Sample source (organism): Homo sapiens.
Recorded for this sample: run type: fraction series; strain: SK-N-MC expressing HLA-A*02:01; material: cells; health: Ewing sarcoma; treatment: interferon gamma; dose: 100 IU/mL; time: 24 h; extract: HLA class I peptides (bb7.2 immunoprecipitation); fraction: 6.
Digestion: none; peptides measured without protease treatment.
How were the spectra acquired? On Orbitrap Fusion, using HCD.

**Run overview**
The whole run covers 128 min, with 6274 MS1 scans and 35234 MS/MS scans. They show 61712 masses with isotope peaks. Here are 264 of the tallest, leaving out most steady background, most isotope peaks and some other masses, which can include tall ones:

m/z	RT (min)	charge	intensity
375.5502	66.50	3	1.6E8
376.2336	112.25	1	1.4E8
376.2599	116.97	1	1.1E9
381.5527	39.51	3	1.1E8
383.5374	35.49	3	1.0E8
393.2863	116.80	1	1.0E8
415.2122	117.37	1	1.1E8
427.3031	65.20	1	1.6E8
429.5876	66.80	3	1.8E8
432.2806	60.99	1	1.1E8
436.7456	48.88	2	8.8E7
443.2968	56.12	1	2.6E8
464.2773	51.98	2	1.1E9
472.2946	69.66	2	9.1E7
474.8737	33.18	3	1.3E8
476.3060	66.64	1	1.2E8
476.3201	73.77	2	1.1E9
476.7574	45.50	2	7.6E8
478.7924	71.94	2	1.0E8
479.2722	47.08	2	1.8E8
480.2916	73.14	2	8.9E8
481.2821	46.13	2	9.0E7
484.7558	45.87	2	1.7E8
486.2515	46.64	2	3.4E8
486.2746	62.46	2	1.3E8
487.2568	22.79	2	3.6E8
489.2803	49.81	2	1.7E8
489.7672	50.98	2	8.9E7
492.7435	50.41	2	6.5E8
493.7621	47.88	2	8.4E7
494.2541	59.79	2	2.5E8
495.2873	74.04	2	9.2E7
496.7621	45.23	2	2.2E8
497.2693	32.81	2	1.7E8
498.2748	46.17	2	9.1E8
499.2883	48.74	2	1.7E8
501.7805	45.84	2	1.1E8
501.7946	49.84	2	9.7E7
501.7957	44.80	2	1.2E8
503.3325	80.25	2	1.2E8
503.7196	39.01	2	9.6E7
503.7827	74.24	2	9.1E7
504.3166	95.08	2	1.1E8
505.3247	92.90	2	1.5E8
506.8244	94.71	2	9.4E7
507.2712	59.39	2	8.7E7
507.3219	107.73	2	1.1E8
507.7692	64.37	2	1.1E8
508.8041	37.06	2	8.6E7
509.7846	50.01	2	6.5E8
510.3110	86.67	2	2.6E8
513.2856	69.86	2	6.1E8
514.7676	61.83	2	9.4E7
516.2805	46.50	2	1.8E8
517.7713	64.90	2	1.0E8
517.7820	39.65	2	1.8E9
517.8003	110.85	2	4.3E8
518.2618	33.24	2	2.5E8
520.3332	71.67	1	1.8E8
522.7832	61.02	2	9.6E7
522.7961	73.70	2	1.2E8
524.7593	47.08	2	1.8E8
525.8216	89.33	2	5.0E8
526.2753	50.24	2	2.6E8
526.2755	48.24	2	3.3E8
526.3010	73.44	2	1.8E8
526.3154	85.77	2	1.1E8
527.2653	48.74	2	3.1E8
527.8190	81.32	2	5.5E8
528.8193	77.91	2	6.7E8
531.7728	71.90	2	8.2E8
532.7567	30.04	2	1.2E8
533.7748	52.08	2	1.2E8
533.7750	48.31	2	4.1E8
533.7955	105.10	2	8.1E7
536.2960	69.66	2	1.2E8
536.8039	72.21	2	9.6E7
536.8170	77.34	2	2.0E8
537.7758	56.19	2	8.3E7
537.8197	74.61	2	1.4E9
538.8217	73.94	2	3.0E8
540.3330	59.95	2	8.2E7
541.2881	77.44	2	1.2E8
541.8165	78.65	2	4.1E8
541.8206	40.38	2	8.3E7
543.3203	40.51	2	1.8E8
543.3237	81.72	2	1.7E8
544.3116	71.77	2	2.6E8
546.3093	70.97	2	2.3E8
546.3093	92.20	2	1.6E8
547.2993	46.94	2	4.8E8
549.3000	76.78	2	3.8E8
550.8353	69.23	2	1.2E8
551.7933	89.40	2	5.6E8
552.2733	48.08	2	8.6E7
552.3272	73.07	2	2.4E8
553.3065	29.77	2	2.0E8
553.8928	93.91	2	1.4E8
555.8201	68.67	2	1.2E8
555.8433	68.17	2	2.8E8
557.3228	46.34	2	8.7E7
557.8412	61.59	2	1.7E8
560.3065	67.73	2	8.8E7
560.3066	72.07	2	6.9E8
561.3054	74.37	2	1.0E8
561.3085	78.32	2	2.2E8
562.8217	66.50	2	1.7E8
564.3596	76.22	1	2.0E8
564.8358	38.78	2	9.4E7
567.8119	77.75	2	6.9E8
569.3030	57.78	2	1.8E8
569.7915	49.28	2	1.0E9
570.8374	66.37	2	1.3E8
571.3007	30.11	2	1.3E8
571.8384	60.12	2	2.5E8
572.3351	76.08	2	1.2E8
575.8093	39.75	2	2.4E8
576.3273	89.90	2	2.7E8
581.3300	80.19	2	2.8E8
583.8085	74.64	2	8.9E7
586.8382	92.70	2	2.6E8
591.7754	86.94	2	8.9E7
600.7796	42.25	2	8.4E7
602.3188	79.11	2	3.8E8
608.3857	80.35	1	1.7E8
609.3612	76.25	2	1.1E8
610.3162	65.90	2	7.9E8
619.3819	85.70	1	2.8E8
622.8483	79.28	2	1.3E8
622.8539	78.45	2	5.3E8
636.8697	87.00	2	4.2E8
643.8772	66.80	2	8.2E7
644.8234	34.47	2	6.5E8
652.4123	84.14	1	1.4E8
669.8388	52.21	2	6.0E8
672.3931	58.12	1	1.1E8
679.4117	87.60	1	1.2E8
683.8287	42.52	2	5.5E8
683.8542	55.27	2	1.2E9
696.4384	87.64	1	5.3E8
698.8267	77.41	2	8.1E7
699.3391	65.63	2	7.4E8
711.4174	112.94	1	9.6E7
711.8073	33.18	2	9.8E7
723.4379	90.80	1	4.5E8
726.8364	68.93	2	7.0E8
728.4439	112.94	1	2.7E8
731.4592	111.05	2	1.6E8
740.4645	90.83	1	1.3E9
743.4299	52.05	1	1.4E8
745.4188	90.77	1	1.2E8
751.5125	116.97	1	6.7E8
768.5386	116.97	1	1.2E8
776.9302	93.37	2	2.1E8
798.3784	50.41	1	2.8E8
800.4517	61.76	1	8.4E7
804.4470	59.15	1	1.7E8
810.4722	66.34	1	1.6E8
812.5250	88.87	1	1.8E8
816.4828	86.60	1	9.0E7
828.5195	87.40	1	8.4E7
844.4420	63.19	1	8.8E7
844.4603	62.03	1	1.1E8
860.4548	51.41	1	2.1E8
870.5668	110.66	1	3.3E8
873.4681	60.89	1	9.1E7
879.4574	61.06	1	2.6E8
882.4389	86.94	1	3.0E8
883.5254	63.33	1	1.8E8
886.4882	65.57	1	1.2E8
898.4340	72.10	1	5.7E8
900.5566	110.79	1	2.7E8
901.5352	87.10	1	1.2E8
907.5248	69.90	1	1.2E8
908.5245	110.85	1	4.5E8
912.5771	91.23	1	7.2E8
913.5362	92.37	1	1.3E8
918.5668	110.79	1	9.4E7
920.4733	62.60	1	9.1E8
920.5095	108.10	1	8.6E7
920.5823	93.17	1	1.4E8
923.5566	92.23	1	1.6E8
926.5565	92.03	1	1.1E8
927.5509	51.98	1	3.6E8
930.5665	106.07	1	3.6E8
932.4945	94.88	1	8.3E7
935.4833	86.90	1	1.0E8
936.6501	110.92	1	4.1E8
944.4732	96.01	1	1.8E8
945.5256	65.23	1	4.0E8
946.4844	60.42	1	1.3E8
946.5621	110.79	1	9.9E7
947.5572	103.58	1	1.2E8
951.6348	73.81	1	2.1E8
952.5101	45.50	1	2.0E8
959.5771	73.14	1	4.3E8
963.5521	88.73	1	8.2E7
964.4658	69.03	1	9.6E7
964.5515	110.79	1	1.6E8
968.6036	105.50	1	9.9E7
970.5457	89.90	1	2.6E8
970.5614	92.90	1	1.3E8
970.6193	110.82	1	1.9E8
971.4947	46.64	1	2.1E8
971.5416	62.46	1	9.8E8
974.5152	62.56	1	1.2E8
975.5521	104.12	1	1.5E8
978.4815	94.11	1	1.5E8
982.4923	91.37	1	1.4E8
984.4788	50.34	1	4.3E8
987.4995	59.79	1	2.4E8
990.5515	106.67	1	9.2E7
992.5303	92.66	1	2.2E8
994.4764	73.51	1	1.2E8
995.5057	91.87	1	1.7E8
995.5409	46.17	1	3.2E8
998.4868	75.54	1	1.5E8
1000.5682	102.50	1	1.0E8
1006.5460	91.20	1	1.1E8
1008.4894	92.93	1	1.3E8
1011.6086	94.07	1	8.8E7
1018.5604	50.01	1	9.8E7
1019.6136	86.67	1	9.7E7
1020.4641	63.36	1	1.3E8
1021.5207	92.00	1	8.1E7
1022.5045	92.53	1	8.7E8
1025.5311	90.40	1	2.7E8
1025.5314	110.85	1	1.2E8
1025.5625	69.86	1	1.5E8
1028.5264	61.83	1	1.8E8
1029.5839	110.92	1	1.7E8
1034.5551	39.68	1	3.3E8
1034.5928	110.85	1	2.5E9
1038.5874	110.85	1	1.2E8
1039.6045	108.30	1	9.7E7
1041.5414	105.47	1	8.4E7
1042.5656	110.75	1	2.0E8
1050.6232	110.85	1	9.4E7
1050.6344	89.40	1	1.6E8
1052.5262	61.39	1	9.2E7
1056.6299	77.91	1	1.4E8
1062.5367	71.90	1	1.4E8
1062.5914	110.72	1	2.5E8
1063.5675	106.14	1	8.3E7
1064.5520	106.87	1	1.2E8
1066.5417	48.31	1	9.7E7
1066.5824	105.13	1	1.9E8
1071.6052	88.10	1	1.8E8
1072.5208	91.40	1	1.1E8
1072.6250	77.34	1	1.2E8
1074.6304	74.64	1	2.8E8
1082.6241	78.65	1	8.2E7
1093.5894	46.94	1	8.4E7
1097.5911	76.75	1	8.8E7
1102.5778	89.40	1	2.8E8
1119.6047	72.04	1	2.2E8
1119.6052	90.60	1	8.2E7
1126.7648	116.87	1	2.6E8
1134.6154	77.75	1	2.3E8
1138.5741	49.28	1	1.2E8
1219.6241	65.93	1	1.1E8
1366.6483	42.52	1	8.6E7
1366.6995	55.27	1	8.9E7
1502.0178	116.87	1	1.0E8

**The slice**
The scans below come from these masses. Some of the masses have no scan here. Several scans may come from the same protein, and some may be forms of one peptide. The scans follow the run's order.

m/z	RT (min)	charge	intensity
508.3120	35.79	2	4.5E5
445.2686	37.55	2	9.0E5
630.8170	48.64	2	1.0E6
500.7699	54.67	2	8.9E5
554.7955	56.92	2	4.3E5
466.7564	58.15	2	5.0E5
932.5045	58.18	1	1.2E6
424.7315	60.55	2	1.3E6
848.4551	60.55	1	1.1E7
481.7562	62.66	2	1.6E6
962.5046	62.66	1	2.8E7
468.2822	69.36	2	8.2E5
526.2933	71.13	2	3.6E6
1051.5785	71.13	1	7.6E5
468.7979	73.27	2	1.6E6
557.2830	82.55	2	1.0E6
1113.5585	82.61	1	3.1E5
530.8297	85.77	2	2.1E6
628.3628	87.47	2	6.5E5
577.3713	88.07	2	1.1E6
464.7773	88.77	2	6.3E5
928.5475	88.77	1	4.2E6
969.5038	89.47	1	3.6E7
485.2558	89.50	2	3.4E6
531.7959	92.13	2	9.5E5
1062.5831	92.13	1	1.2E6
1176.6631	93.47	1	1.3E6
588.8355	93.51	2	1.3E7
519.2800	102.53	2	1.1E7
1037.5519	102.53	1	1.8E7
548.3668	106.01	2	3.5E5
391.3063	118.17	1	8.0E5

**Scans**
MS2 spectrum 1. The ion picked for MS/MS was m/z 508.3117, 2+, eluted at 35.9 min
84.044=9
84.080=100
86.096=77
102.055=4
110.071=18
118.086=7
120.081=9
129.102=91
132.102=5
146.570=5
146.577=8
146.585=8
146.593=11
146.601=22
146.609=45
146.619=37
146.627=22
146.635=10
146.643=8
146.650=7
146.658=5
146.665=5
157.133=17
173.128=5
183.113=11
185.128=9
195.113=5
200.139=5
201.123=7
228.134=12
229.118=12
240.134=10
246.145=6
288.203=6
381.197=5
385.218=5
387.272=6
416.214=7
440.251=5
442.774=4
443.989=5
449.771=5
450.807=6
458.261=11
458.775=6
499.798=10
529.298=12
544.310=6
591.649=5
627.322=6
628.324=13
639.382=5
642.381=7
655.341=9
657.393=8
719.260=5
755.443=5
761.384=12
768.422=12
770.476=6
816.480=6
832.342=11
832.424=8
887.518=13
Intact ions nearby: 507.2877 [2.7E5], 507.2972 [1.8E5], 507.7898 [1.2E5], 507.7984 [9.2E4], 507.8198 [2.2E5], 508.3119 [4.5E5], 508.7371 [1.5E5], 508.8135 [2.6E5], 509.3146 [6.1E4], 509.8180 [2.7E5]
Leading candidate: KASEKILQV
Estimated confidence: 99%
Source protein: Treacle protein (TCOF1, Q13428)
Assigned peaks: immonium E-H2O at 84.044, immonium K-NH3 at 84.080, immonium L/I at 86.096, immonium E at 102.055, y1 at 118.086, b2-NH3 at 183.113, b2 at 200.139, y2-H2O at 228.134, y2-NH3 at 229.118, y2 at 246.145, b4 at 416.214, b8²⁺ at 449.771, internal SEKI at 458.261, precursor-NH3²⁺ at 499.798, b5 at 544.310, b6-H2O at 639.382, b6 at 657.393, b7 at 770.476, y7 at 816.480, y8 at 887.518

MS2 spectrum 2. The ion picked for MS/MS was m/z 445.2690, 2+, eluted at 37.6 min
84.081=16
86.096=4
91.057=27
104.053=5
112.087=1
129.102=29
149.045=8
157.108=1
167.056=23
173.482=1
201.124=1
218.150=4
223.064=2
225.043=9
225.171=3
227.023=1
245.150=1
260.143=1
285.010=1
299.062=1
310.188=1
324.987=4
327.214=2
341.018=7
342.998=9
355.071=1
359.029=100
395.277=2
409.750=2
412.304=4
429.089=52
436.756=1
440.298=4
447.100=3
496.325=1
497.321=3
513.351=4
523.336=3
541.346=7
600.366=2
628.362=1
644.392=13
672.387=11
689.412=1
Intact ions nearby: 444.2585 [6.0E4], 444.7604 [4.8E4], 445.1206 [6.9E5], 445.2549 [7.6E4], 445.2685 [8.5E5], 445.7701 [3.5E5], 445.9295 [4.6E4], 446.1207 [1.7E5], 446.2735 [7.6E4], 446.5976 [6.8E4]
Leading candidate: RLGITMKA
Estimated confidence: 90%
Source protein: G patch domain-containing protein 4 (GPATCH4, Q5T3I0)
Assigned peaks: immonium K-NH3 at 84.081, immonium L/I at 86.096, immonium M at 104.053, immonium R-NH3 at 112.087, y2-NH3 at 201.124, y2 at 218.150, b3-NH3 at 310.188, b3 at 327.214, a4 at 412.304, precursor-NH3²⁺ at 436.756, b4 at 440.298, a5 at 513.351, b5-H2O at 523.336, b5 at 541.346, a6 at 644.392, b6 at 672.387

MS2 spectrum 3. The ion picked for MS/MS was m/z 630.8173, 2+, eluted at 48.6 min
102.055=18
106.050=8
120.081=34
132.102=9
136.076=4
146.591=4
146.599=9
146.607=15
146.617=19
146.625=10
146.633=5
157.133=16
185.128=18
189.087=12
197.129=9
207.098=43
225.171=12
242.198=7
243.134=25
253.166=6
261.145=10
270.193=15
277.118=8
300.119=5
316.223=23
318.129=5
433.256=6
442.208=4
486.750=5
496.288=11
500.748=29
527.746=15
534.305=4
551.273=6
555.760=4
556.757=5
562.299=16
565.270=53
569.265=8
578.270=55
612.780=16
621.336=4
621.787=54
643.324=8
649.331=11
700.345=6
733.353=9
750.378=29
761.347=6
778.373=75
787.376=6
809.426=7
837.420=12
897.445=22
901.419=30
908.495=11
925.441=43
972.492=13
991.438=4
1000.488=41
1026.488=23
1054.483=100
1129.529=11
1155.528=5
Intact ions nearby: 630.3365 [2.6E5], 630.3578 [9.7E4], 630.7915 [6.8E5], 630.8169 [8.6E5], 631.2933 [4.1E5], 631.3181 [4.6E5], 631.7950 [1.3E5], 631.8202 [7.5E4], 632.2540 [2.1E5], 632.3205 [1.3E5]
Leading candidate: RLPEM(ox)GSNVEL
Estimated confidence: 99%
Source protein: Transformation/transcription domain-associated protein (TRRAP, Q9Y4A5)
Assigned peaks: immonium E at 102.055, y1 at 132.102, a2 at 242.198, y2-H2O at 243.134, b2-NH3 at 253.166, y2 at 261.145, b2 at 270.193, b8-H2O²⁺ at 442.208, b4 at 496.288, b9²⁺ at 500.748, b10-NH3²⁺ at 556.757, b10²⁺ at 565.270, b5 at 643.324, b6 at 700.345, b7 at 787.376, b8-CH4SO at 837.420, b8 at 901.419, a9 at 972.492, y9 at 991.438, b9 at 1000.488, b10 at 1129.529
Likely also present: RLYESEFETS (2+, m/z 630.79): y1 at 106.050, y2 at 207.098, b3 at 433.256, b4 at 562.299, b5 at 649.331, b6 at 778.373, b7 at 925.441, b8 at 1054.483, b9 at 1155.528

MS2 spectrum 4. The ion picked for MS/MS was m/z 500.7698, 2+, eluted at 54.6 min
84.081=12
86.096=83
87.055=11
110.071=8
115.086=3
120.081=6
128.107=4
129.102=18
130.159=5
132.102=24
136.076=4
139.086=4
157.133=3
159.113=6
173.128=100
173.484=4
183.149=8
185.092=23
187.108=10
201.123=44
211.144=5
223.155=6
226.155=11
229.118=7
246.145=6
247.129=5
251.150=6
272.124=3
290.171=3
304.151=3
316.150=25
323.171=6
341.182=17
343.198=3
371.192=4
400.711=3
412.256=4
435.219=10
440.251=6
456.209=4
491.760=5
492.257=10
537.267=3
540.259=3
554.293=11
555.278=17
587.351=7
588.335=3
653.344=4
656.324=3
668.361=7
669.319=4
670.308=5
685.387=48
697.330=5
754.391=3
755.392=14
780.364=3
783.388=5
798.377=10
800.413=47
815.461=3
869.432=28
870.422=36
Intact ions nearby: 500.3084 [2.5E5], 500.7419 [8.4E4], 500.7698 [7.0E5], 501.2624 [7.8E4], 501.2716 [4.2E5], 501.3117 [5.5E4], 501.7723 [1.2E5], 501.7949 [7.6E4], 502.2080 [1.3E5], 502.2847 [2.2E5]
Leading candidate: SLDPKDVNL
Estimated confidence: 99%
Source protein: U4/U6 small nuclear ribonucleoprotein Prp4 (PRPF4, O43172)
Assigned peaks: immonium K-NH3 at 84.081, immonium L/I at 86.096, immonium N at 87.055, y1 at 132.102, a2 at 173.128, b2 at 201.123, internal PK at 226.155, y2-NH3 at 229.118, y2 at 246.145, b3 at 316.150, internal DPK at 341.182, y6²⁺ at 343.198, y7²⁺ at 400.711, b8²⁺ at 435.219, internal PKDV at 440.251, internal DPKD at 456.209, precursor-H2O²⁺ at 491.760, precursor-NH3²⁺ at 492.257, internal PKDVN at 554.293, y5 at 588.335, b6 at 656.324, y6-NH3 at 668.361, y6 at 685.387, b7 at 755.392, y7-NH3 at 783.388, y7 at 800.413, b8 at 869.432

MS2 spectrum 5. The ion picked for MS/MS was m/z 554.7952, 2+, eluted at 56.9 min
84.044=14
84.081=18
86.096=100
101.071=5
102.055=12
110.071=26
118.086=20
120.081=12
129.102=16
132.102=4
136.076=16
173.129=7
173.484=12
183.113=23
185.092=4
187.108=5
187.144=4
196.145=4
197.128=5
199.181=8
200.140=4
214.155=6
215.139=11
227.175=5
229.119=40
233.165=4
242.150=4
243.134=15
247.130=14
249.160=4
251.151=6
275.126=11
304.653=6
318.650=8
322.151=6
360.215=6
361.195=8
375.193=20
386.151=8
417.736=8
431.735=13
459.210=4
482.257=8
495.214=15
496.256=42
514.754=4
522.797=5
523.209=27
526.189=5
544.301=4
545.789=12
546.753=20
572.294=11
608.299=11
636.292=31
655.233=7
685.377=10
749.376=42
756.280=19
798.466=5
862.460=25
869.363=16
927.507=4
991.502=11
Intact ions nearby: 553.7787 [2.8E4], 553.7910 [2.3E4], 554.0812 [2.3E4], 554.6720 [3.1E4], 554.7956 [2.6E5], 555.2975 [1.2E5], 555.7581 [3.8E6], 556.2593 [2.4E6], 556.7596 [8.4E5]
Leading candidate: TM(ox)HHLLLEV
Estimated confidence: 99%
Source protein: Multifunctional methyltransferase subunit TRM112-like protein (TRMT112, Q9UI30)
Assigned peaks: immonium E-H2O at 84.044, immonium L/I at 86.096, immonium E at 102.055, immonium H at 110.071, y1 at 118.086, b2-CH4SO at 185.092, internal LL-CO at 199.181, internal LE-CO at 215.139, internal LL at 227.175, y2-H2O at 229.119, internal LE at 243.134, y2 at 247.130, internal HL at 251.151, internal HH at 275.126, b5²⁺ at 318.650, b3-CH4SO at 322.151, y3 at 360.215, b6²⁺ at 375.193, b3 at 386.151, b7²⁺ at 431.735, b4-CH4SO at 459.210, a4 at 495.214, b8²⁺ at 496.256, precursor-CH4SO²⁺ at 522.797, b4 at 523.209, precursor-H2O²⁺ at 545.789, b5-CH4SO at 572.294, a5 at 608.299, b5 at 636.292, b6-CH4SO at 685.377, b6 at 749.376, b7-CH4SO at 798.466, b7 at 862.460, b8-CH4SO at 927.507, b8 at 991.502

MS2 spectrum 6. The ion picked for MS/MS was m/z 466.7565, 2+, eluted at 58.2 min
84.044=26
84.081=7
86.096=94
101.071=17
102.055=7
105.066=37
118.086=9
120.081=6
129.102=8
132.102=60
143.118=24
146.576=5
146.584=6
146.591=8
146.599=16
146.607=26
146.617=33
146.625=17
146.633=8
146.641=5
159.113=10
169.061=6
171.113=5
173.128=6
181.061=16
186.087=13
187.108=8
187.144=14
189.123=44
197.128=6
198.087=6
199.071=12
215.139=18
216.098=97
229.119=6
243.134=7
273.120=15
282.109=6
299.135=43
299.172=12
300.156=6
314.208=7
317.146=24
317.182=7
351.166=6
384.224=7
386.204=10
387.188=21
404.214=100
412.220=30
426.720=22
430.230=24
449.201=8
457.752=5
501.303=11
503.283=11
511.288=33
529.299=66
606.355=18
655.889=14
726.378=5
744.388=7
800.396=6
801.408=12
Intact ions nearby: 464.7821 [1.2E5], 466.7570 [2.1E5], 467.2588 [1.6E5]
Leading candidate: SQTLVSQGL
Estimated confidence: 99%
Source protein: Transformation/transcription domain-associated protein (TRRAP, Q9Y4A5)
Assigned peaks: immonium Q-NH3 at 84.044, immonium L/I at 86.096, immonium Q at 101.071, y1 at 132.102, internal VS-CO at 159.113, y2-H2O at 171.113, internal QG at 186.087, internal VS at 187.108, internal TL-CO at 187.144, y2 at 189.123, internal TL-H2O at 197.128, b2-H2O at 198.087, b2-NH3 at 199.071, internal TL at 215.139, b2 at 216.098, internal SQG at 273.120, b3-H2O at 299.135, y3-H2O at 299.172, y3-NH3 at 300.156, internal TLV at 314.208, b3 at 317.146, y3 at 317.182, y4-H2O at 386.204, y4-NH3 at 387.188, y4 at 404.214, b4-H2O at 412.220, b4 at 430.230, precursor-H2O²⁺ at 457.752, a5 at 501.303, y5 at 503.283, b5-H2O at 511.288, b5 at 529.299, b7-H2O at 726.378, b7 at 744.388, b8 at 801.408

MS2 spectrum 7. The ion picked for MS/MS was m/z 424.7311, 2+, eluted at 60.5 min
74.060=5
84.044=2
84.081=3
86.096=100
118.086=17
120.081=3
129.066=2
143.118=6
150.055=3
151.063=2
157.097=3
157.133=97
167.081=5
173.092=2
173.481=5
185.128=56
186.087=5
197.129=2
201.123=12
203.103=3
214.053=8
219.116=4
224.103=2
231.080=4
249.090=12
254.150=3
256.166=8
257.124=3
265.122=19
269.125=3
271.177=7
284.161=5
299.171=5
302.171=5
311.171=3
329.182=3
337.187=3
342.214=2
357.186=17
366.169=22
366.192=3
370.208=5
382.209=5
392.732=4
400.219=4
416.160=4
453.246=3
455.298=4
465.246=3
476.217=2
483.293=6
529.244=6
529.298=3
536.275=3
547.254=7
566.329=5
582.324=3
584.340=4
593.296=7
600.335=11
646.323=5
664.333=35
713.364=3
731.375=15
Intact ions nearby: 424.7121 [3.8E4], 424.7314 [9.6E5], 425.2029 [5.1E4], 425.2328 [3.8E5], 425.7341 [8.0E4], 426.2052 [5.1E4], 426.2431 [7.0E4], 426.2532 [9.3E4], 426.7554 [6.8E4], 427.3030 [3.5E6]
Leading candidate: ALAGGITM(ox)V
Estimated confidence: 99%
Source protein: Multifunctional protein CAD (CAD, P27708)
Assigned peaks: immonium T at 74.060, immonium L/I at 86.096, y1 at 118.086, internal AG at 129.066, a2 at 157.133, b2 at 185.128, internal AGG at 186.087, y2-CH4SO at 201.123, internal TM(ox)-H2O at 231.080, internal TM(ox) at 249.090, b3 at 256.166, y2 at 265.122, internal LAGG at 299.171, y3-CH4SO at 302.171, internal GGIT at 329.182, a5 at 342.214, y3 at 366.169, b5 at 370.208, precursor-CH4SO²⁺ at 392.732, a6 at 455.298, b6 at 483.293, y6-CH4SO at 529.298, y5 at 536.275, b7-H2O at 566.329, b7 at 584.340, y6 at 593.296, y7-CH4SO at 600.335, y7-H2O at 646.323, y7 at 664.333, b8-H2O at 713.364, b8 at 731.375

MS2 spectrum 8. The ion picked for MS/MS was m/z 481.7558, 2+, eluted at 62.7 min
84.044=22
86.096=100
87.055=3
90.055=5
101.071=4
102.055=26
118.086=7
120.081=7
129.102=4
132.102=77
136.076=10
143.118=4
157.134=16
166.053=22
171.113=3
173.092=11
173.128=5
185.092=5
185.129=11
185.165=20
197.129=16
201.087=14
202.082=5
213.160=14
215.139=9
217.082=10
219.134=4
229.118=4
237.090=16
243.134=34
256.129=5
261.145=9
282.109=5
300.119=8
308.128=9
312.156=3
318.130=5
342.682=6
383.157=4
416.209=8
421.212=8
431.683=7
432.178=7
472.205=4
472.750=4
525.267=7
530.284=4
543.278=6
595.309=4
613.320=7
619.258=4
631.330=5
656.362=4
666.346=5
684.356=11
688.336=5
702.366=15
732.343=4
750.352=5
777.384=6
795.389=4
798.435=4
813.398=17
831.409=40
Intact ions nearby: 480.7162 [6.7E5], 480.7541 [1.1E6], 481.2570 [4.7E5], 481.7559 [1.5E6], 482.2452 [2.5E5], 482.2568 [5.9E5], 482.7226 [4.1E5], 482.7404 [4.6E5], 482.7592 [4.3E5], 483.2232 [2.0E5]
Leading candidate: VLTDTTAEL
Estimated confidence: 99%
Source protein: Glyoxylate reductase/hydroxypyruvate reductase (GRHPR, Q9UBQ7)
Assigned peaks: immonium E-H2O at 84.044, immonium L/I at 86.096, immonium E at 102.055, y1 at 132.102, internal TA at 173.092, a2 at 185.165, internal LT-H2O at 197.129, internal AE at 201.087, b2 at 213.160, internal LT at 215.139, internal TD at 217.082, y2-H2O at 243.134, y2 at 261.145, internal TDT-H2O at 300.119, internal TDT at 318.130, precursor-H2O²⁺ at 472.750, b5 at 530.284, b6-H2O at 613.320, b6 at 631.330, b7-H2O at 684.356, b7 at 702.366, y7-H2O at 732.343, y7 at 750.352, b8-H2O at 813.398, b8 at 831.409

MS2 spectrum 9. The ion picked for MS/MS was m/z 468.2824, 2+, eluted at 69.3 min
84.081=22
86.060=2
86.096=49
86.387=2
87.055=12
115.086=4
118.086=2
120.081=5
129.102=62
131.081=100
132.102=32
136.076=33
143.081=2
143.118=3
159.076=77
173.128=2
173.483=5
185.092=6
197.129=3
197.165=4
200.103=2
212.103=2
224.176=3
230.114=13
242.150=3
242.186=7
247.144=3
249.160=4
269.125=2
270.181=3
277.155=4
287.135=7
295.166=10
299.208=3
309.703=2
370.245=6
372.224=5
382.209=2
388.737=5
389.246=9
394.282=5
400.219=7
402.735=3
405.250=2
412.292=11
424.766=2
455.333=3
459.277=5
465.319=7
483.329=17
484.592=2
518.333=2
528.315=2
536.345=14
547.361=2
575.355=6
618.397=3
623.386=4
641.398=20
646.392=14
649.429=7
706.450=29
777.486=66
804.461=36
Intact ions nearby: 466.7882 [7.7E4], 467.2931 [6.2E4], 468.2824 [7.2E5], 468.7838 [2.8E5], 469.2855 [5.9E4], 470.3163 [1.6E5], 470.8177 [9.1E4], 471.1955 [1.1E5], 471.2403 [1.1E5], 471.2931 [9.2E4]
Leading candidate: SAAGLKLYL
Estimated confidence: 99%
Source protein: Multifunctional protein CAD (CAD, P27708)
Assigned peaks: immonium K-NH3 at 84.081, immonium L/I at 86.096, internal AA-CO at 115.086, a2 at 131.081, y1 at 132.102, immonium Y at 136.076, internal AA at 143.081, b2 at 159.076, internal AAG at 200.103, b3-H2O at 212.103, b3 at 230.114, internal AGL at 242.150, internal LK at 242.186, b4-H2O at 269.125, y2-H2O at 277.155, b4 at 287.135, y2 at 295.166, internal GLK at 299.208, internal AGLK at 370.245, a5 at 372.224, b5-H2O at 382.209, y7²⁺ at 389.246, b5 at 400.219, b8²⁺ at 402.735, internal KLY at 405.250, internal GLKL at 412.292, y8²⁺ at 424.766, precursor-H2O²⁺ at 459.277, y4-H2O at 518.333, b6 at 528.315, y4 at 536.345, b7-H2O at 623.386, b7 at 641.398, y5 at 649.429, y6 at 706.450, y7 at 777.486, b8 at 804.461

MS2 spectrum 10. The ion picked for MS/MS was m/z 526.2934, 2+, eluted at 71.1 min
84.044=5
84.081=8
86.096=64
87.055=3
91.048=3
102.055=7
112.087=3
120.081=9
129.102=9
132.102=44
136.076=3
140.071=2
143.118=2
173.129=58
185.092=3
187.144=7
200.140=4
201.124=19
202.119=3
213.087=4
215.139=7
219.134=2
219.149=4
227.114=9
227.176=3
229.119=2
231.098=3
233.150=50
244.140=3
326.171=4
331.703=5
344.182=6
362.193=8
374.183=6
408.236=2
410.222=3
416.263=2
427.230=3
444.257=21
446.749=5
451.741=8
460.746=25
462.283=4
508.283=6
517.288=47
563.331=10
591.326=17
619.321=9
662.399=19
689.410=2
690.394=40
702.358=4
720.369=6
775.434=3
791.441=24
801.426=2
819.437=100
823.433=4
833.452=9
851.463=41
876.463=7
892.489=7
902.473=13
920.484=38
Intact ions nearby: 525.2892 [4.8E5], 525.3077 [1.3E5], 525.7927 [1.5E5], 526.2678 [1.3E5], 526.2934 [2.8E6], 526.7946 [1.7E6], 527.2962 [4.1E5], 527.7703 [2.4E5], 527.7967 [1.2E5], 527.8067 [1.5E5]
Leading candidate: SLSRFVETL
Estimated confidence: 99%
Source protein: A disintegrin and metalloproteinase with thrombospondin motifs 4 (ADAMTS4, O75173)
Assigned peaks: immonium E-H2O at 84.044, immonium L/I at 86.096, immonium E at 102.055, immonium R-NH3 at 112.087, immonium F at 120.081, y1 at 132.102, a2 at 173.129, b2 at 201.124, internal ET-H2O at 213.087, y2-H2O at 215.139, internal VE at 229.119, internal ET at 231.098, y2 at 233.150, internal SR at 244.140, y3-H2O at 344.182, y3 at 362.193, b7²⁺ at 410.222, a4 at 416.263, b4-NH3 at 427.230, b4 at 444.257, b8-H2O²⁺ at 451.741, b8²⁺ at 460.746, precursor-H2O²⁺ at 517.288, a5 at 563.331, b5 at 591.326, a6 at 662.399, b6 at 690.394, a7 at 791.441, b7-H2O at 801.426, b7 at 819.437, y7-H2O at 833.452, y7 at 851.463, a8 at 892.489, b8-H2O at 902.473, b8 at 920.484

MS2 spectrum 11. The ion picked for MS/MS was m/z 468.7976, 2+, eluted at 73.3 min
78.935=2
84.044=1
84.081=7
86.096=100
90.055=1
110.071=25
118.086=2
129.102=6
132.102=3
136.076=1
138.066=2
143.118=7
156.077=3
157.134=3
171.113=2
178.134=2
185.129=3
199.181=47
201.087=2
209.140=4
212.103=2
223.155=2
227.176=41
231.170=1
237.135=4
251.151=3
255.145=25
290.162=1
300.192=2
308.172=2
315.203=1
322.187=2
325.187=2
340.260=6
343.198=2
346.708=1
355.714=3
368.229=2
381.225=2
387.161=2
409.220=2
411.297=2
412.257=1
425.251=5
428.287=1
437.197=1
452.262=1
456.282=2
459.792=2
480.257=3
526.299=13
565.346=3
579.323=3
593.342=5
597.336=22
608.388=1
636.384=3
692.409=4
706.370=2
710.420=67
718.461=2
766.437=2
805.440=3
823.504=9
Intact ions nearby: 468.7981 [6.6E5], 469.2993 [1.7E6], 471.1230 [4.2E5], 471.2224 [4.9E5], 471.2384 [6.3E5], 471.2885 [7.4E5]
Leading candidate: ILLATGLHV
Estimated confidence: 99%
Source protein: Retinoic acid receptor RXR-beta (RXRB, P28702) (or a close relative)
Assigned peaks: immonium L/I at 86.096, immonium H at 110.071, y1 at 118.086, internal GL-CO at 143.118, internal LA-CO at 157.134, internal GL at 171.113, internal LA at 185.129, a2 at 199.181, internal LH-CO at 223.155, b2 at 227.176, y2-H2O at 237.135, internal LH at 251.151, y2 at 255.145, internal GLH at 308.172, b3 at 340.260, internal LATG at 343.198, y7-H2O²⁺ at 346.708, y7²⁺ at 355.714, y3 at 368.229, internal TGLH at 409.220, b4 at 411.297, y8²⁺ at 412.257, y4 at 425.251, precursor-H2O²⁺ at 459.792, y5 at 526.299, y6-H2O at 579.323, y6 at 597.336, y7-H2O at 692.409, y7 at 710.420, y8 at 823.504

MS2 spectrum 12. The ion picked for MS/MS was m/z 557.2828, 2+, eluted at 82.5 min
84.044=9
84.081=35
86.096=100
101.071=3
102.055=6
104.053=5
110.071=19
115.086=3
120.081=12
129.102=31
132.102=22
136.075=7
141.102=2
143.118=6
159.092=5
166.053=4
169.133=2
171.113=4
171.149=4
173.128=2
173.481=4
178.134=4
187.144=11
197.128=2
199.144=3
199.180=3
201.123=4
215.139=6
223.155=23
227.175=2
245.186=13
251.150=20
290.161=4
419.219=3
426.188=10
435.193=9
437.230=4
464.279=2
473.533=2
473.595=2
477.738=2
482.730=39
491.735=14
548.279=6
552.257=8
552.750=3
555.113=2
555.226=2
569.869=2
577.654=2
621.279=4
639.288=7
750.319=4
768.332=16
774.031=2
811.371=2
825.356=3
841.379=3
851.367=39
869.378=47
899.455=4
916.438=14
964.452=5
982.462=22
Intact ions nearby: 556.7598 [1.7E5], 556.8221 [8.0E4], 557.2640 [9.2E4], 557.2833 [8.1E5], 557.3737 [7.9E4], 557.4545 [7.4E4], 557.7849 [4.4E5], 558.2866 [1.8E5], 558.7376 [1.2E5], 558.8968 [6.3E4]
Leading candidate: HIWDSETLL
Estimated confidence: 99%
Source protein: Echinoderm microtubule-associated protein-like 3 (EML3, Q32P44)
Assigned peaks: immonium E-H2O at 84.044, immonium L/I at 86.096, immonium E at 102.055, immonium H at 110.071, y1 at 132.102, immonium W at 159.092, internal TL-CO at 187.144, internal TL-H2O at 197.128, internal TL at 215.139, a2 at 223.155, y2-H2O at 227.175, y2 at 245.186, b2 at 251.150, b3-H2O at 419.219, b7-H2O²⁺ at 426.188, b7²⁺ at 435.193, b3 at 437.230, b8-H2O²⁺ at 482.730, b8²⁺ at 491.735, precursor-H2O²⁺ at 548.279, b4 at 552.257, b5-H2O at 621.279, b5 at 639.288, b6-H2O at 750.319, b6 at 768.332, a7 at 841.379, b7-H2O at 851.367, b7 at 869.378, b8-H2O at 964.452, b8 at 982.462

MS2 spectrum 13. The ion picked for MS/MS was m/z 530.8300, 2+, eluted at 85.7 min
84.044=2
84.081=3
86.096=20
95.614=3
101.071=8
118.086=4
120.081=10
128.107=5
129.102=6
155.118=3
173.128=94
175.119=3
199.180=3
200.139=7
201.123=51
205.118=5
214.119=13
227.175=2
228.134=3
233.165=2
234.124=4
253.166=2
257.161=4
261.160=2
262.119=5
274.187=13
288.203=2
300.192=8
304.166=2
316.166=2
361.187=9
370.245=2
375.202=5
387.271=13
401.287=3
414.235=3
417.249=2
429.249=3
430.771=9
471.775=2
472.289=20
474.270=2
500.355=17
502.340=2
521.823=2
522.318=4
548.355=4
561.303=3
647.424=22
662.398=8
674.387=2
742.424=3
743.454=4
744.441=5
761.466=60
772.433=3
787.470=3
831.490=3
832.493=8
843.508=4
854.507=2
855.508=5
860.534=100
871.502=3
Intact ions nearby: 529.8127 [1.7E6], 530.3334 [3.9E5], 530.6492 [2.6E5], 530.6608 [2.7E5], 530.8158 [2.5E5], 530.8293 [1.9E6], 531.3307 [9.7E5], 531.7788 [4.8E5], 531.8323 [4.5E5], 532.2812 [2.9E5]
Leading candidate: TVVNFLIRV
Estimated confidence: 99%
Source protein: Transformation/transcription domain-associated protein (TRRAP, Q9Y4A5)
Assigned peaks: immonium L/I at 86.096, y1 at 118.086, immonium F at 120.081, a2 at 173.128, internal LI-CO at 199.180, b2 at 201.123, internal VN at 214.119, internal LI at 227.175, internal FL-CO at 233.165, internal NF-CO at 234.124, y2-NH3 at 257.161, internal FL at 261.160, internal NF at 262.119, y2 at 274.187, b3 at 300.192, internal VNF at 361.187, y3-NH3 at 370.245, internal NFL at 375.202, y3 at 387.271, b4 at 414.235, y7²⁺ at 430.771, b8²⁺ at 472.289, internal VNFL at 474.270, y4 at 500.355, precursor-H2O²⁺ at 521.823, precursor-NH3²⁺ at 522.318, b5 at 561.303, y5 at 647.424, b6 at 674.387, y6-NH3 at 744.441, y6 at 761.466, b7 at 787.470, y7-NH3 at 843.508, y7 at 860.534

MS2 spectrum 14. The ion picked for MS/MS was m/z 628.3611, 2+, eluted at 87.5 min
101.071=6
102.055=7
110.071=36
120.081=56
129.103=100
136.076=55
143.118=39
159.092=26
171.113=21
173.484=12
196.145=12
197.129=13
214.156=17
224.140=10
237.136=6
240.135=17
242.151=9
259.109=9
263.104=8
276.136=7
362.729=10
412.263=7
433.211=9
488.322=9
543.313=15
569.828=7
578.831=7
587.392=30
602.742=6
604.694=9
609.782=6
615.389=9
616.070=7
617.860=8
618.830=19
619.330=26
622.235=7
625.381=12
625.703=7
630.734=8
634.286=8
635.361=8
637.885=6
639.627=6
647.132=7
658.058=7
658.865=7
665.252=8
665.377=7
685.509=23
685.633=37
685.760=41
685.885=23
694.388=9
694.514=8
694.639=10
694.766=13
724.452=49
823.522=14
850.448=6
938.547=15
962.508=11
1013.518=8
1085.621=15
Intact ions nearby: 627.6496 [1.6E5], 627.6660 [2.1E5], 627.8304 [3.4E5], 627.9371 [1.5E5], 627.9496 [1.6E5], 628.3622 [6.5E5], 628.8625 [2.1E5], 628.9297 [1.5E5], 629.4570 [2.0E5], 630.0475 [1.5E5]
Leading candidate: GLFDVHSILRV
Estimated confidence: 99%
Source protein: CD276 antigen (CD276, Q5ZPR3)
Assigned peaks: immonium H at 110.071, immonium F at 120.081, a2 at 143.118, b2 at 171.113, y6²⁺ at 362.729, y7²⁺ at 412.263, b4 at 433.211, y9²⁺ at 543.313, b10²⁺ at 569.828, y5 at 587.392, y6 at 724.452, y7 at 823.522, y8 at 938.547, y9 at 1085.621

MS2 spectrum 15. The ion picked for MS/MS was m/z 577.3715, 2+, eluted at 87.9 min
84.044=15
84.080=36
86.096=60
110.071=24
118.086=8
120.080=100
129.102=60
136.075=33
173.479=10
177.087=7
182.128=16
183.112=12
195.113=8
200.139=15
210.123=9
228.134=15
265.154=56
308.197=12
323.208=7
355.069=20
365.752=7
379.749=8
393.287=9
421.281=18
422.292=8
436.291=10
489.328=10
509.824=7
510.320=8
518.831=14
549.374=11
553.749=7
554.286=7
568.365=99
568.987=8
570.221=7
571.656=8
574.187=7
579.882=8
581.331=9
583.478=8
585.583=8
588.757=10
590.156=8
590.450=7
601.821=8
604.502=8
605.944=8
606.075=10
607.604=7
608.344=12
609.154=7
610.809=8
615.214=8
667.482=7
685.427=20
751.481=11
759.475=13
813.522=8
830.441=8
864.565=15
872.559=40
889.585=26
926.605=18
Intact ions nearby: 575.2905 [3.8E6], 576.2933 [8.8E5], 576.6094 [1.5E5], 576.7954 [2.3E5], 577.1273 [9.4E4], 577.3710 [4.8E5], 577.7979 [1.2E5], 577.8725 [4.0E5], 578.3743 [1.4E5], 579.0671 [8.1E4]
Leading candidate: QVIKPPLIFV
Estimated confidence: 99%
Source protein: Treacle protein (TCOF1, Q13428)
Assigned peaks: immonium Q-NH3 at 84.044, immonium K-NH3 at 84.080, immonium L/I at 86.096, y1 at 118.086, immonium F at 120.080, internal PP at 195.113, a2 at 200.139, b2-H2O at 210.123, b2 at 228.134, y2 at 265.154, internal PPL at 308.197, b3-H2O at 323.208, b7-H2O²⁺ at 379.749, internal PPLI at 421.281, b8-H2O²⁺ at 436.291, b9-H2O²⁺ at 509.824, b9-NH3²⁺ at 510.320, b9²⁺ at 518.831, precursor-H2O²⁺ at 568.365, y6 at 685.427, b7-NH3 at 759.475, y7 at 813.522, b8-NH3 at 872.559, b8 at 889.585, y8 at 926.605

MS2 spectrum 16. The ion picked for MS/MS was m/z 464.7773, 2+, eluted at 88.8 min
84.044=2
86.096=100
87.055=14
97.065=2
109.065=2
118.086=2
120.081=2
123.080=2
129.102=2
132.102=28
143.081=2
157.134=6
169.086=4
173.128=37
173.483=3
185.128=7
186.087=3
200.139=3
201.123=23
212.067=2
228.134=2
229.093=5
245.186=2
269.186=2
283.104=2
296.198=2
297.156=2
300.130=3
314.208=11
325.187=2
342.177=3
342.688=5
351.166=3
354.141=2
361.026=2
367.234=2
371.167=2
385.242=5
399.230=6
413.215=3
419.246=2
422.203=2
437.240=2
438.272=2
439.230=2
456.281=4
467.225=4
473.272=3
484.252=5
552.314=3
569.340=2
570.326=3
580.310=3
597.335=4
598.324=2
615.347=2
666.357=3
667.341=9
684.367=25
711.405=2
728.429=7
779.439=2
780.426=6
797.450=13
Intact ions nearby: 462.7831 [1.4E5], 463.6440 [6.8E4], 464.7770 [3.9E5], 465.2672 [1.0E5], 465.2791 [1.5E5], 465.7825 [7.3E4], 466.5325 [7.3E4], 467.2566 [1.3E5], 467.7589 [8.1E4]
Leading candidate: SLLAANNLL
Estimated confidence: 99%
Source protein: Glyoxylate reductase/hydroxypyruvate reductase (GRHPR, Q9UBQ7)
Assigned peaks: immonium L/I at 86.096, immonium N at 87.055, y1 at 132.102, internal AA at 143.081, internal LA-CO at 157.134, a2 at 173.128, internal LA at 185.128, internal AN at 186.087, internal NL-CO at 200.139, b2 at 201.123, internal NL at 228.134, internal NN at 229.093, y2 at 245.186, b3-H2O at 296.198, internal ANN at 300.130, b3 at 314.208, internal NNL at 342.177, b4-H2O at 367.234, internal AANN at 371.167, b4 at 385.242, internal ANNL at 413.215, b5-H2O at 438.272, b5 at 456.281, y4 at 473.272, b6-H2O at 552.314, b6 at 570.326, y6-NH3 at 598.324, y6 at 615.347, b7-H2O at 666.357, b7-NH3 at 667.341, b7 at 684.367, y7-NH3 at 711.405, y7 at 728.429, b8-H2O at 779.439, b8-NH3 at 780.426, b8 at 797.450

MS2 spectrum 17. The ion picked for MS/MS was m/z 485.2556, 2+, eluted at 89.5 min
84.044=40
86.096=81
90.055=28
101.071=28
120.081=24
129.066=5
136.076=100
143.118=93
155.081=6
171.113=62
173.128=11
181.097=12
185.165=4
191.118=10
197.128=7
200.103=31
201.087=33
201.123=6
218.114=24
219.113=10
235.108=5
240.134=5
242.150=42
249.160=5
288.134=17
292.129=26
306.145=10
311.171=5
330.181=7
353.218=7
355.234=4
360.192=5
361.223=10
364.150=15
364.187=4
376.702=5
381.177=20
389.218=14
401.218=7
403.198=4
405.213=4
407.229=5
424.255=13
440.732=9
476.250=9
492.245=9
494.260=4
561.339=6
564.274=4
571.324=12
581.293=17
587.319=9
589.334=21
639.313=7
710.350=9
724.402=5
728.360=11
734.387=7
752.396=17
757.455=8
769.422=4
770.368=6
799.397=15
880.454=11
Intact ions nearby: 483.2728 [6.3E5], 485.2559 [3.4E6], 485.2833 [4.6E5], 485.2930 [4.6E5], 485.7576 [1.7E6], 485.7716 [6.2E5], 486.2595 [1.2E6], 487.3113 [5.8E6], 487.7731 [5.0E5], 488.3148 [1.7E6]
Leading candidate: GLAFSLYQA
Estimated confidence: 99%
Source protein: Serpin H1 (SERPINH1, P50454)
Assigned peaks: immonium Q-NH3 at 84.044, immonium L/I at 86.096, y1 at 90.055, immonium Q at 101.071, immonium F at 120.081, immonium Y at 136.076, a2 at 143.118, b2 at 171.113, internal SL-CO at 173.128, internal AF-CO at 191.118, y2-H2O at 200.103, y2-NH3 at 201.087, internal SL at 201.123, y2 at 218.114, internal AF at 219.113, internal FS at 235.108, b3 at 242.150, internal AFS-H2O at 288.134, internal YQ at 292.129, internal AFS at 306.145, a4 at 361.223, y3-NH3 at 364.150, internal SLY at 364.187, y3 at 381.177, b4 at 389.218, internal LYQ at 405.213, b5 at 476.250, internal SLYQ at 492.245, y4 at 494.260, a6 at 561.339, b6-H2O at 571.324, y5 at 581.293, b6 at 589.334, y6-H2O at 710.350, a7 at 724.402, y6 at 728.360, b7-H2O at 734.387, b7 at 752.396, y7 at 799.397, b8 at 880.454

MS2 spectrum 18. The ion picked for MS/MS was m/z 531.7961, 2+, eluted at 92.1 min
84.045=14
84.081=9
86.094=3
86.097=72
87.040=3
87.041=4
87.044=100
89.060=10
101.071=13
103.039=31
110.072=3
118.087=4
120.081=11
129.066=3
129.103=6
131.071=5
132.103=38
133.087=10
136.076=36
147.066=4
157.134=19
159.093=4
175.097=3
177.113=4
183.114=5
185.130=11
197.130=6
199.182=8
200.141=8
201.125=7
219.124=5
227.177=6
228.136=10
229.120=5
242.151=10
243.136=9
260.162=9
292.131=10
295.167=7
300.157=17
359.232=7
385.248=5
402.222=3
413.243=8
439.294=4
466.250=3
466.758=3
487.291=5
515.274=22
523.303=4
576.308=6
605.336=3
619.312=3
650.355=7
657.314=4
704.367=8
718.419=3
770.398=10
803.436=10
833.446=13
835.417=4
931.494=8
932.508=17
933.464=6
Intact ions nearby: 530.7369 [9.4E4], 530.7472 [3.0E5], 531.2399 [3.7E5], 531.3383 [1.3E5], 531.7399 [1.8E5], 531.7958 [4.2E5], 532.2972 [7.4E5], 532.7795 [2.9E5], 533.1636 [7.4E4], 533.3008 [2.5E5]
Leading candidate: ALDIYQVQI
Estimated confidence: 99%
Source protein: Transformation/transcription domain-associated protein (TRRAP, Q9Y4A5)
Assigned peaks: immonium Q-NH3 at 84.045, immonium L/I at 86.097, immonium Q at 101.071, y1 at 132.103, immonium Y at 136.076, a2 at 157.134, b2 at 185.130, y2-H2O at 242.151, y2-NH3 at 243.136, y2 at 260.162, b3 at 300.157, y3 at 359.232, a4 at 385.248, b4 at 413.243, y4 at 487.291, b5 at 576.308, y5 at 650.355, b6 at 704.367, b7 at 803.436, b8 at 931.494

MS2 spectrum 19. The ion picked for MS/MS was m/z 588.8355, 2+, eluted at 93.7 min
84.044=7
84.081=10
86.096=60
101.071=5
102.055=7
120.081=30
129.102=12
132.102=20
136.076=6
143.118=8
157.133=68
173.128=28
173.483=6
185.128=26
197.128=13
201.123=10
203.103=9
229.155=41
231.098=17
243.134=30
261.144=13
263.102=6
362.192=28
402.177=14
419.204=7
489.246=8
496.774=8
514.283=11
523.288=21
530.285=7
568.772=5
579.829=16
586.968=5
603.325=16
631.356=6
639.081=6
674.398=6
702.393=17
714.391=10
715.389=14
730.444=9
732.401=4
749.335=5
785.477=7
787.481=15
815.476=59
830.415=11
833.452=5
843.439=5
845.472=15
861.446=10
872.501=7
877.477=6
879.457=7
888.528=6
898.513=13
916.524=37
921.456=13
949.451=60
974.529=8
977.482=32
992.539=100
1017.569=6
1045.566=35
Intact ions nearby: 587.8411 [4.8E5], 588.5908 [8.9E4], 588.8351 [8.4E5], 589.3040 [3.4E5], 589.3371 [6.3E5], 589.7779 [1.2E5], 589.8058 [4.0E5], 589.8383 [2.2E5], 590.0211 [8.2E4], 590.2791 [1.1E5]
Leading candidate: AIFDRVLTEL
Estimated confidence: 99%
Source protein: Retinoic acid receptor RXR-beta (RXRB, P28702) (or a close relative)
Assigned peaks: immonium E-H2O at 84.044, immonium L/I at 86.096, immonium E at 102.055, immonium F at 120.081, y1 at 132.102, a2 at 157.133, b2 at 185.128, internal TE-CO at 203.103, internal TE at 231.098, y2-H2O at 243.134, y2 at 261.144, internal FD at 263.102, y3 at 362.192, internal FDR at 419.204, y8²⁺ at 496.774, b9-H2O²⁺ at 514.283, b9²⁺ at 523.288, precursor-H2O²⁺ at 579.829, b5 at 603.325, a6 at 674.398, b6 at 702.393, y6 at 730.444, a7 at 787.481, b7 at 815.476, y7 at 845.472, a8 at 888.528, b8-H2O at 898.513, b8 at 916.524, y8-H2O at 974.529, y8 at 992.539, a9 at 1017.569, b9 at 1045.566
Likely also present: SLFDSRGWPL (2+, m/z 589.30): b2 at 201.123, y2 at 229.155, y6 at 715.389, y7 at 830.415, b8 at 949.451, y8 at 977.482

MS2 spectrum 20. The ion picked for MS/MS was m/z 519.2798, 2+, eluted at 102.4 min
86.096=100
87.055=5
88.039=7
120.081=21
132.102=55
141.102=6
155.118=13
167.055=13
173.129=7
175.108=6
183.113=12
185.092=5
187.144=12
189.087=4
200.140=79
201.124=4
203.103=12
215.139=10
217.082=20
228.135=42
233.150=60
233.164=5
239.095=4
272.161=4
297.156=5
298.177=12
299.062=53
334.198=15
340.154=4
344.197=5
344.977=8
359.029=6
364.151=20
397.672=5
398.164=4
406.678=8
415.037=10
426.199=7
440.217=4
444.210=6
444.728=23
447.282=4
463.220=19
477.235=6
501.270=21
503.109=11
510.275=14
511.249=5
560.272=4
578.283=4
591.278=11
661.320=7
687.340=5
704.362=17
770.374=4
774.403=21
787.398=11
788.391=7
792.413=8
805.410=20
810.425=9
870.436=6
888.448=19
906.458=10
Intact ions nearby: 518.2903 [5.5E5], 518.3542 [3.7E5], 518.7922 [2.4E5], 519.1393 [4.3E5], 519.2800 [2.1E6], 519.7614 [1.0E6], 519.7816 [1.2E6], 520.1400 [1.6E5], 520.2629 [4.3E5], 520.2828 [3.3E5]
Leading candidate: NISEFLTTI
Estimated confidence: 99%
Source protein: Transformation/transcription domain-associated protein (TRRAP, Q9Y4A5)
Assigned peaks: immonium L/I at 86.096, a1 at 87.055, immonium F at 120.081, y1 at 132.102, internal IS-CO at 173.129, internal TT-CO at 175.108, internal IS-H2O at 183.113, internal TT-H2O at 185.092, internal SE-CO at 189.087, a2 at 200.140, internal IS at 201.124, internal TT at 203.103, y2-H2O at 215.139, internal SE at 217.082, b2 at 228.135, y2 at 233.150, b3-H2O at 297.156, y3 at 334.198, internal SEF at 364.151, b4-H2O at 426.199, b4 at 444.210, y4 at 447.282, internal ISEF at 477.235, precursor-H2O²⁺ at 510.275, b5 at 591.278, b6-NH3 at 687.340, b6 at 704.362, b7-H2O at 787.398, b7-NH3 at 788.391, y7-H2O at 792.413, b7 at 805.410, y7 at 810.425, b8-H2O at 888.448, b8 at 906.458

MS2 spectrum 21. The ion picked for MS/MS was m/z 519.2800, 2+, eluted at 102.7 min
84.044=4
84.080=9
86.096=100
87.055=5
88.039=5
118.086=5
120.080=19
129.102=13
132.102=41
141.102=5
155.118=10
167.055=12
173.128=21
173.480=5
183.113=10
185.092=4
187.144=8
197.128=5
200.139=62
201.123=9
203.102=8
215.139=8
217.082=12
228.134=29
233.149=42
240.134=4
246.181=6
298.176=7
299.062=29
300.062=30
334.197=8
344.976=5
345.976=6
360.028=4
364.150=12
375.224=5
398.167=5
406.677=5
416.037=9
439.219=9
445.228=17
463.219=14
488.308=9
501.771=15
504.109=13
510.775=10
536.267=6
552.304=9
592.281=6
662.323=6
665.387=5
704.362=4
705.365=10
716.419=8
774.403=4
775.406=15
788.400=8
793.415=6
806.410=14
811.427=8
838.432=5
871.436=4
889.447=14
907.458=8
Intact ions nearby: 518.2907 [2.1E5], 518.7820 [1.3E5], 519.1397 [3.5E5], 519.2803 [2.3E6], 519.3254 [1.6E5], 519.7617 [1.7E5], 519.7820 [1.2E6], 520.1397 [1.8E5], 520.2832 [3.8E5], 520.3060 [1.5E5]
Same precursor as scan 20 and at about the same time. The peaks in common include scan 20's b2, b6, y1, y2 and y3.
Leading candidate: NISEFLTTI
Estimated confidence: 98%
Source protein: Transformation/transcription domain-associated protein (TRRAP, Q9Y4A5)
Assigned peaks: immonium E-H2O at 84.044, immonium L/I at 86.096, a1 at 87.055, immonium F at 120.080, y1 at 132.102, internal IS-CO at 173.128, internal IS-H2O at 183.113, internal TT-H2O at 185.092, a2 at 200.139, internal IS at 201.123, internal TT at 203.102, y2-H2O at 215.139, internal SE at 217.082, b2 at 228.134, y2 at 233.149, y3 at 334.197, internal SEF at 364.150, b6 at 704.362

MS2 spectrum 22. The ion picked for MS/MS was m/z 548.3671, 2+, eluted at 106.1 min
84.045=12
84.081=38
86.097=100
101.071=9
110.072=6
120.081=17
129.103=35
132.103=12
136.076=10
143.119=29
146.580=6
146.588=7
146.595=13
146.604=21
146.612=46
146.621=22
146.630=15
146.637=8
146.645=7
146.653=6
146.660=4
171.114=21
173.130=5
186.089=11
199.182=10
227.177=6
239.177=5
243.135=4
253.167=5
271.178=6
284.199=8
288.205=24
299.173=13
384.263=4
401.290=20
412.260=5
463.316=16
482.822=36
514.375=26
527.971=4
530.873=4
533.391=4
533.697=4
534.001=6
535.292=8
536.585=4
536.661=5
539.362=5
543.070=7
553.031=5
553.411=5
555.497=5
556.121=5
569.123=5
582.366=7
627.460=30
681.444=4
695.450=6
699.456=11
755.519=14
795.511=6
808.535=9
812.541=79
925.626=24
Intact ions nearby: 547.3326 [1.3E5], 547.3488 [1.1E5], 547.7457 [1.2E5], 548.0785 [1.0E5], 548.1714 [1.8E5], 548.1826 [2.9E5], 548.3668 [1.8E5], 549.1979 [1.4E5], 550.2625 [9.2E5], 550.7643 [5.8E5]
Leading candidate: GLLGQLIIRL
Estimated confidence: 99%
Source protein: Zinc finger ZZ-type and EF-hand domain-containing protein 1 (ZZEF1, O43149)
Assigned peaks: immonium Q-NH3 at 84.045, immonium L/I at 86.097, immonium Q at 101.071, y1 at 132.103, a2 at 143.119, b2 at 171.114, internal GQ at 186.089, internal LL-CO at 199.182, internal LL at 227.177, y2-NH3 at 271.178, b3 at 284.199, y2 at 288.205, internal LGQ at 299.173, y3-NH3 at 384.263, y3 at 401.290, internal LLGQ at 412.260, y8²⁺ at 463.316, b9²⁺ at 482.822, y4 at 514.375, precursor-H2O²⁺ at 539.362, b6 at 582.366, y5 at 627.460, b7 at 695.450, y6 at 755.519, y7-NH3 at 795.511, b8 at 808.535, y7 at 812.541, y8 at 925.626

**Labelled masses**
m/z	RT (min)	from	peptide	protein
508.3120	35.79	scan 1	KASEKILQV	TCOF1
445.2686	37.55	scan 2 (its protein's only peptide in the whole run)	RLGITMKA	GPATCH4 (rests on one peptide)
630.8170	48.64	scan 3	RLPEM(ox)GSNVEL	TRRAP
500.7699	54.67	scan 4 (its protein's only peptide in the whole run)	SLDPKDVNL	PRPF4 (rests on one peptide)
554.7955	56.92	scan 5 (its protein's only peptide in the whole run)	TM(ox)HHLLLEV	TRMT112 (rests on one peptide)
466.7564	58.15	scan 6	SQTLVSQGL	TRRAP
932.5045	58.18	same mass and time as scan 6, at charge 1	SQTLVSQGL	TRRAP
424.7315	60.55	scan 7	ALAGGITM(ox)V	CAD
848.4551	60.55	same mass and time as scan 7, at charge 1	ALAGGITM(ox)V	CAD
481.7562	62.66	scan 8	VLTDTTAEL	GRHPR
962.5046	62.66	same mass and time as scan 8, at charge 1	VLTDTTAEL	GRHPR
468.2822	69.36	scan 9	SAAGLKLYL	CAD
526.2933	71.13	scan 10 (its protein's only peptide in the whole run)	SLSRFVETL	ADAMTS4 (rests on one peptide)
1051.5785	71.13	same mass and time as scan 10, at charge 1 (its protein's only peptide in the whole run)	SLSRFVETL	ADAMTS4 (rests on one peptide)
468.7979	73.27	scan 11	ILLATGLHV	RXRB (or a close relative)
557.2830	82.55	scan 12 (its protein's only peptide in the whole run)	HIWDSETLL	EML3 (rests on one peptide)
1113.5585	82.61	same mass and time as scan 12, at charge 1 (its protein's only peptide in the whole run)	HIWDSETLL	EML3 (rests on one peptide)
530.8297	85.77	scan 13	TVVNFLIRV	TRRAP
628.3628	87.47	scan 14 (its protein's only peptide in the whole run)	GLFDVHSILRV	CD276 (rests on one peptide)
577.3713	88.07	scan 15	QVIKPPLIFV	TCOF1
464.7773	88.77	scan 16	SLLAANNLL	GRHPR
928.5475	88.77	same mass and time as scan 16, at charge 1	SLLAANNLL	GRHPR
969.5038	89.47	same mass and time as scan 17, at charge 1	GLAFSLYQA	SERPINH1
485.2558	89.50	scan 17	GLAFSLYQA	SERPINH1
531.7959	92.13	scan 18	ALDIYQVQI	TRRAP
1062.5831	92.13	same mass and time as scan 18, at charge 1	ALDIYQVQI	TRRAP
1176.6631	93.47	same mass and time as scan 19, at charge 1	AIFDRVLTEL	RXRB (or a close relative)
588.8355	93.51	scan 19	AIFDRVLTEL	RXRB (or a close relative)
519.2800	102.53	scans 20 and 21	NISEFLTTI	TRRAP
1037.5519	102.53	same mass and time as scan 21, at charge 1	NISEFLTTI	TRRAP
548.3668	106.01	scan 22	GLLGQLIIRL	ZZEF1
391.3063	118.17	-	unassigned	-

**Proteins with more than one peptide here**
- Scans 1 and 15: 2 peptides of Treacle protein (TCOF1, Q13428). These scans cover residues 292-300 and 953-962 of its 1488 residues.
- Scans 3, 6, 13, 18, 20 and 21: 5 peptides of Transformation/transcription domain-associated protein (TRRAP, Q9Y4A5). These scans cover residues 599-607, 696-706, 838-846, 2096-2104 and 3734-3742 of its 3859 residues.
- Scans 7 and 9: 2 peptides of Multifunctional protein CAD (CAD, P27708). These scans cover residues 1492-1500 and 1551-1559 of its 2225 residues.
- Scans 8 and 16: 2 peptides of Glyoxylate reductase/hydroxypyruvate reductase (GRHPR, Q9UBQ7). These scans cover residues 106-114 and 306-314 of its 328 residues.
- Scans 11 and 19: 2 peptides of Retinoic acid receptor RXR-beta (RXRB, P28702). These scans cover residues 395-403 and 415-424 of its 533 residues. Each could also come from a close relative.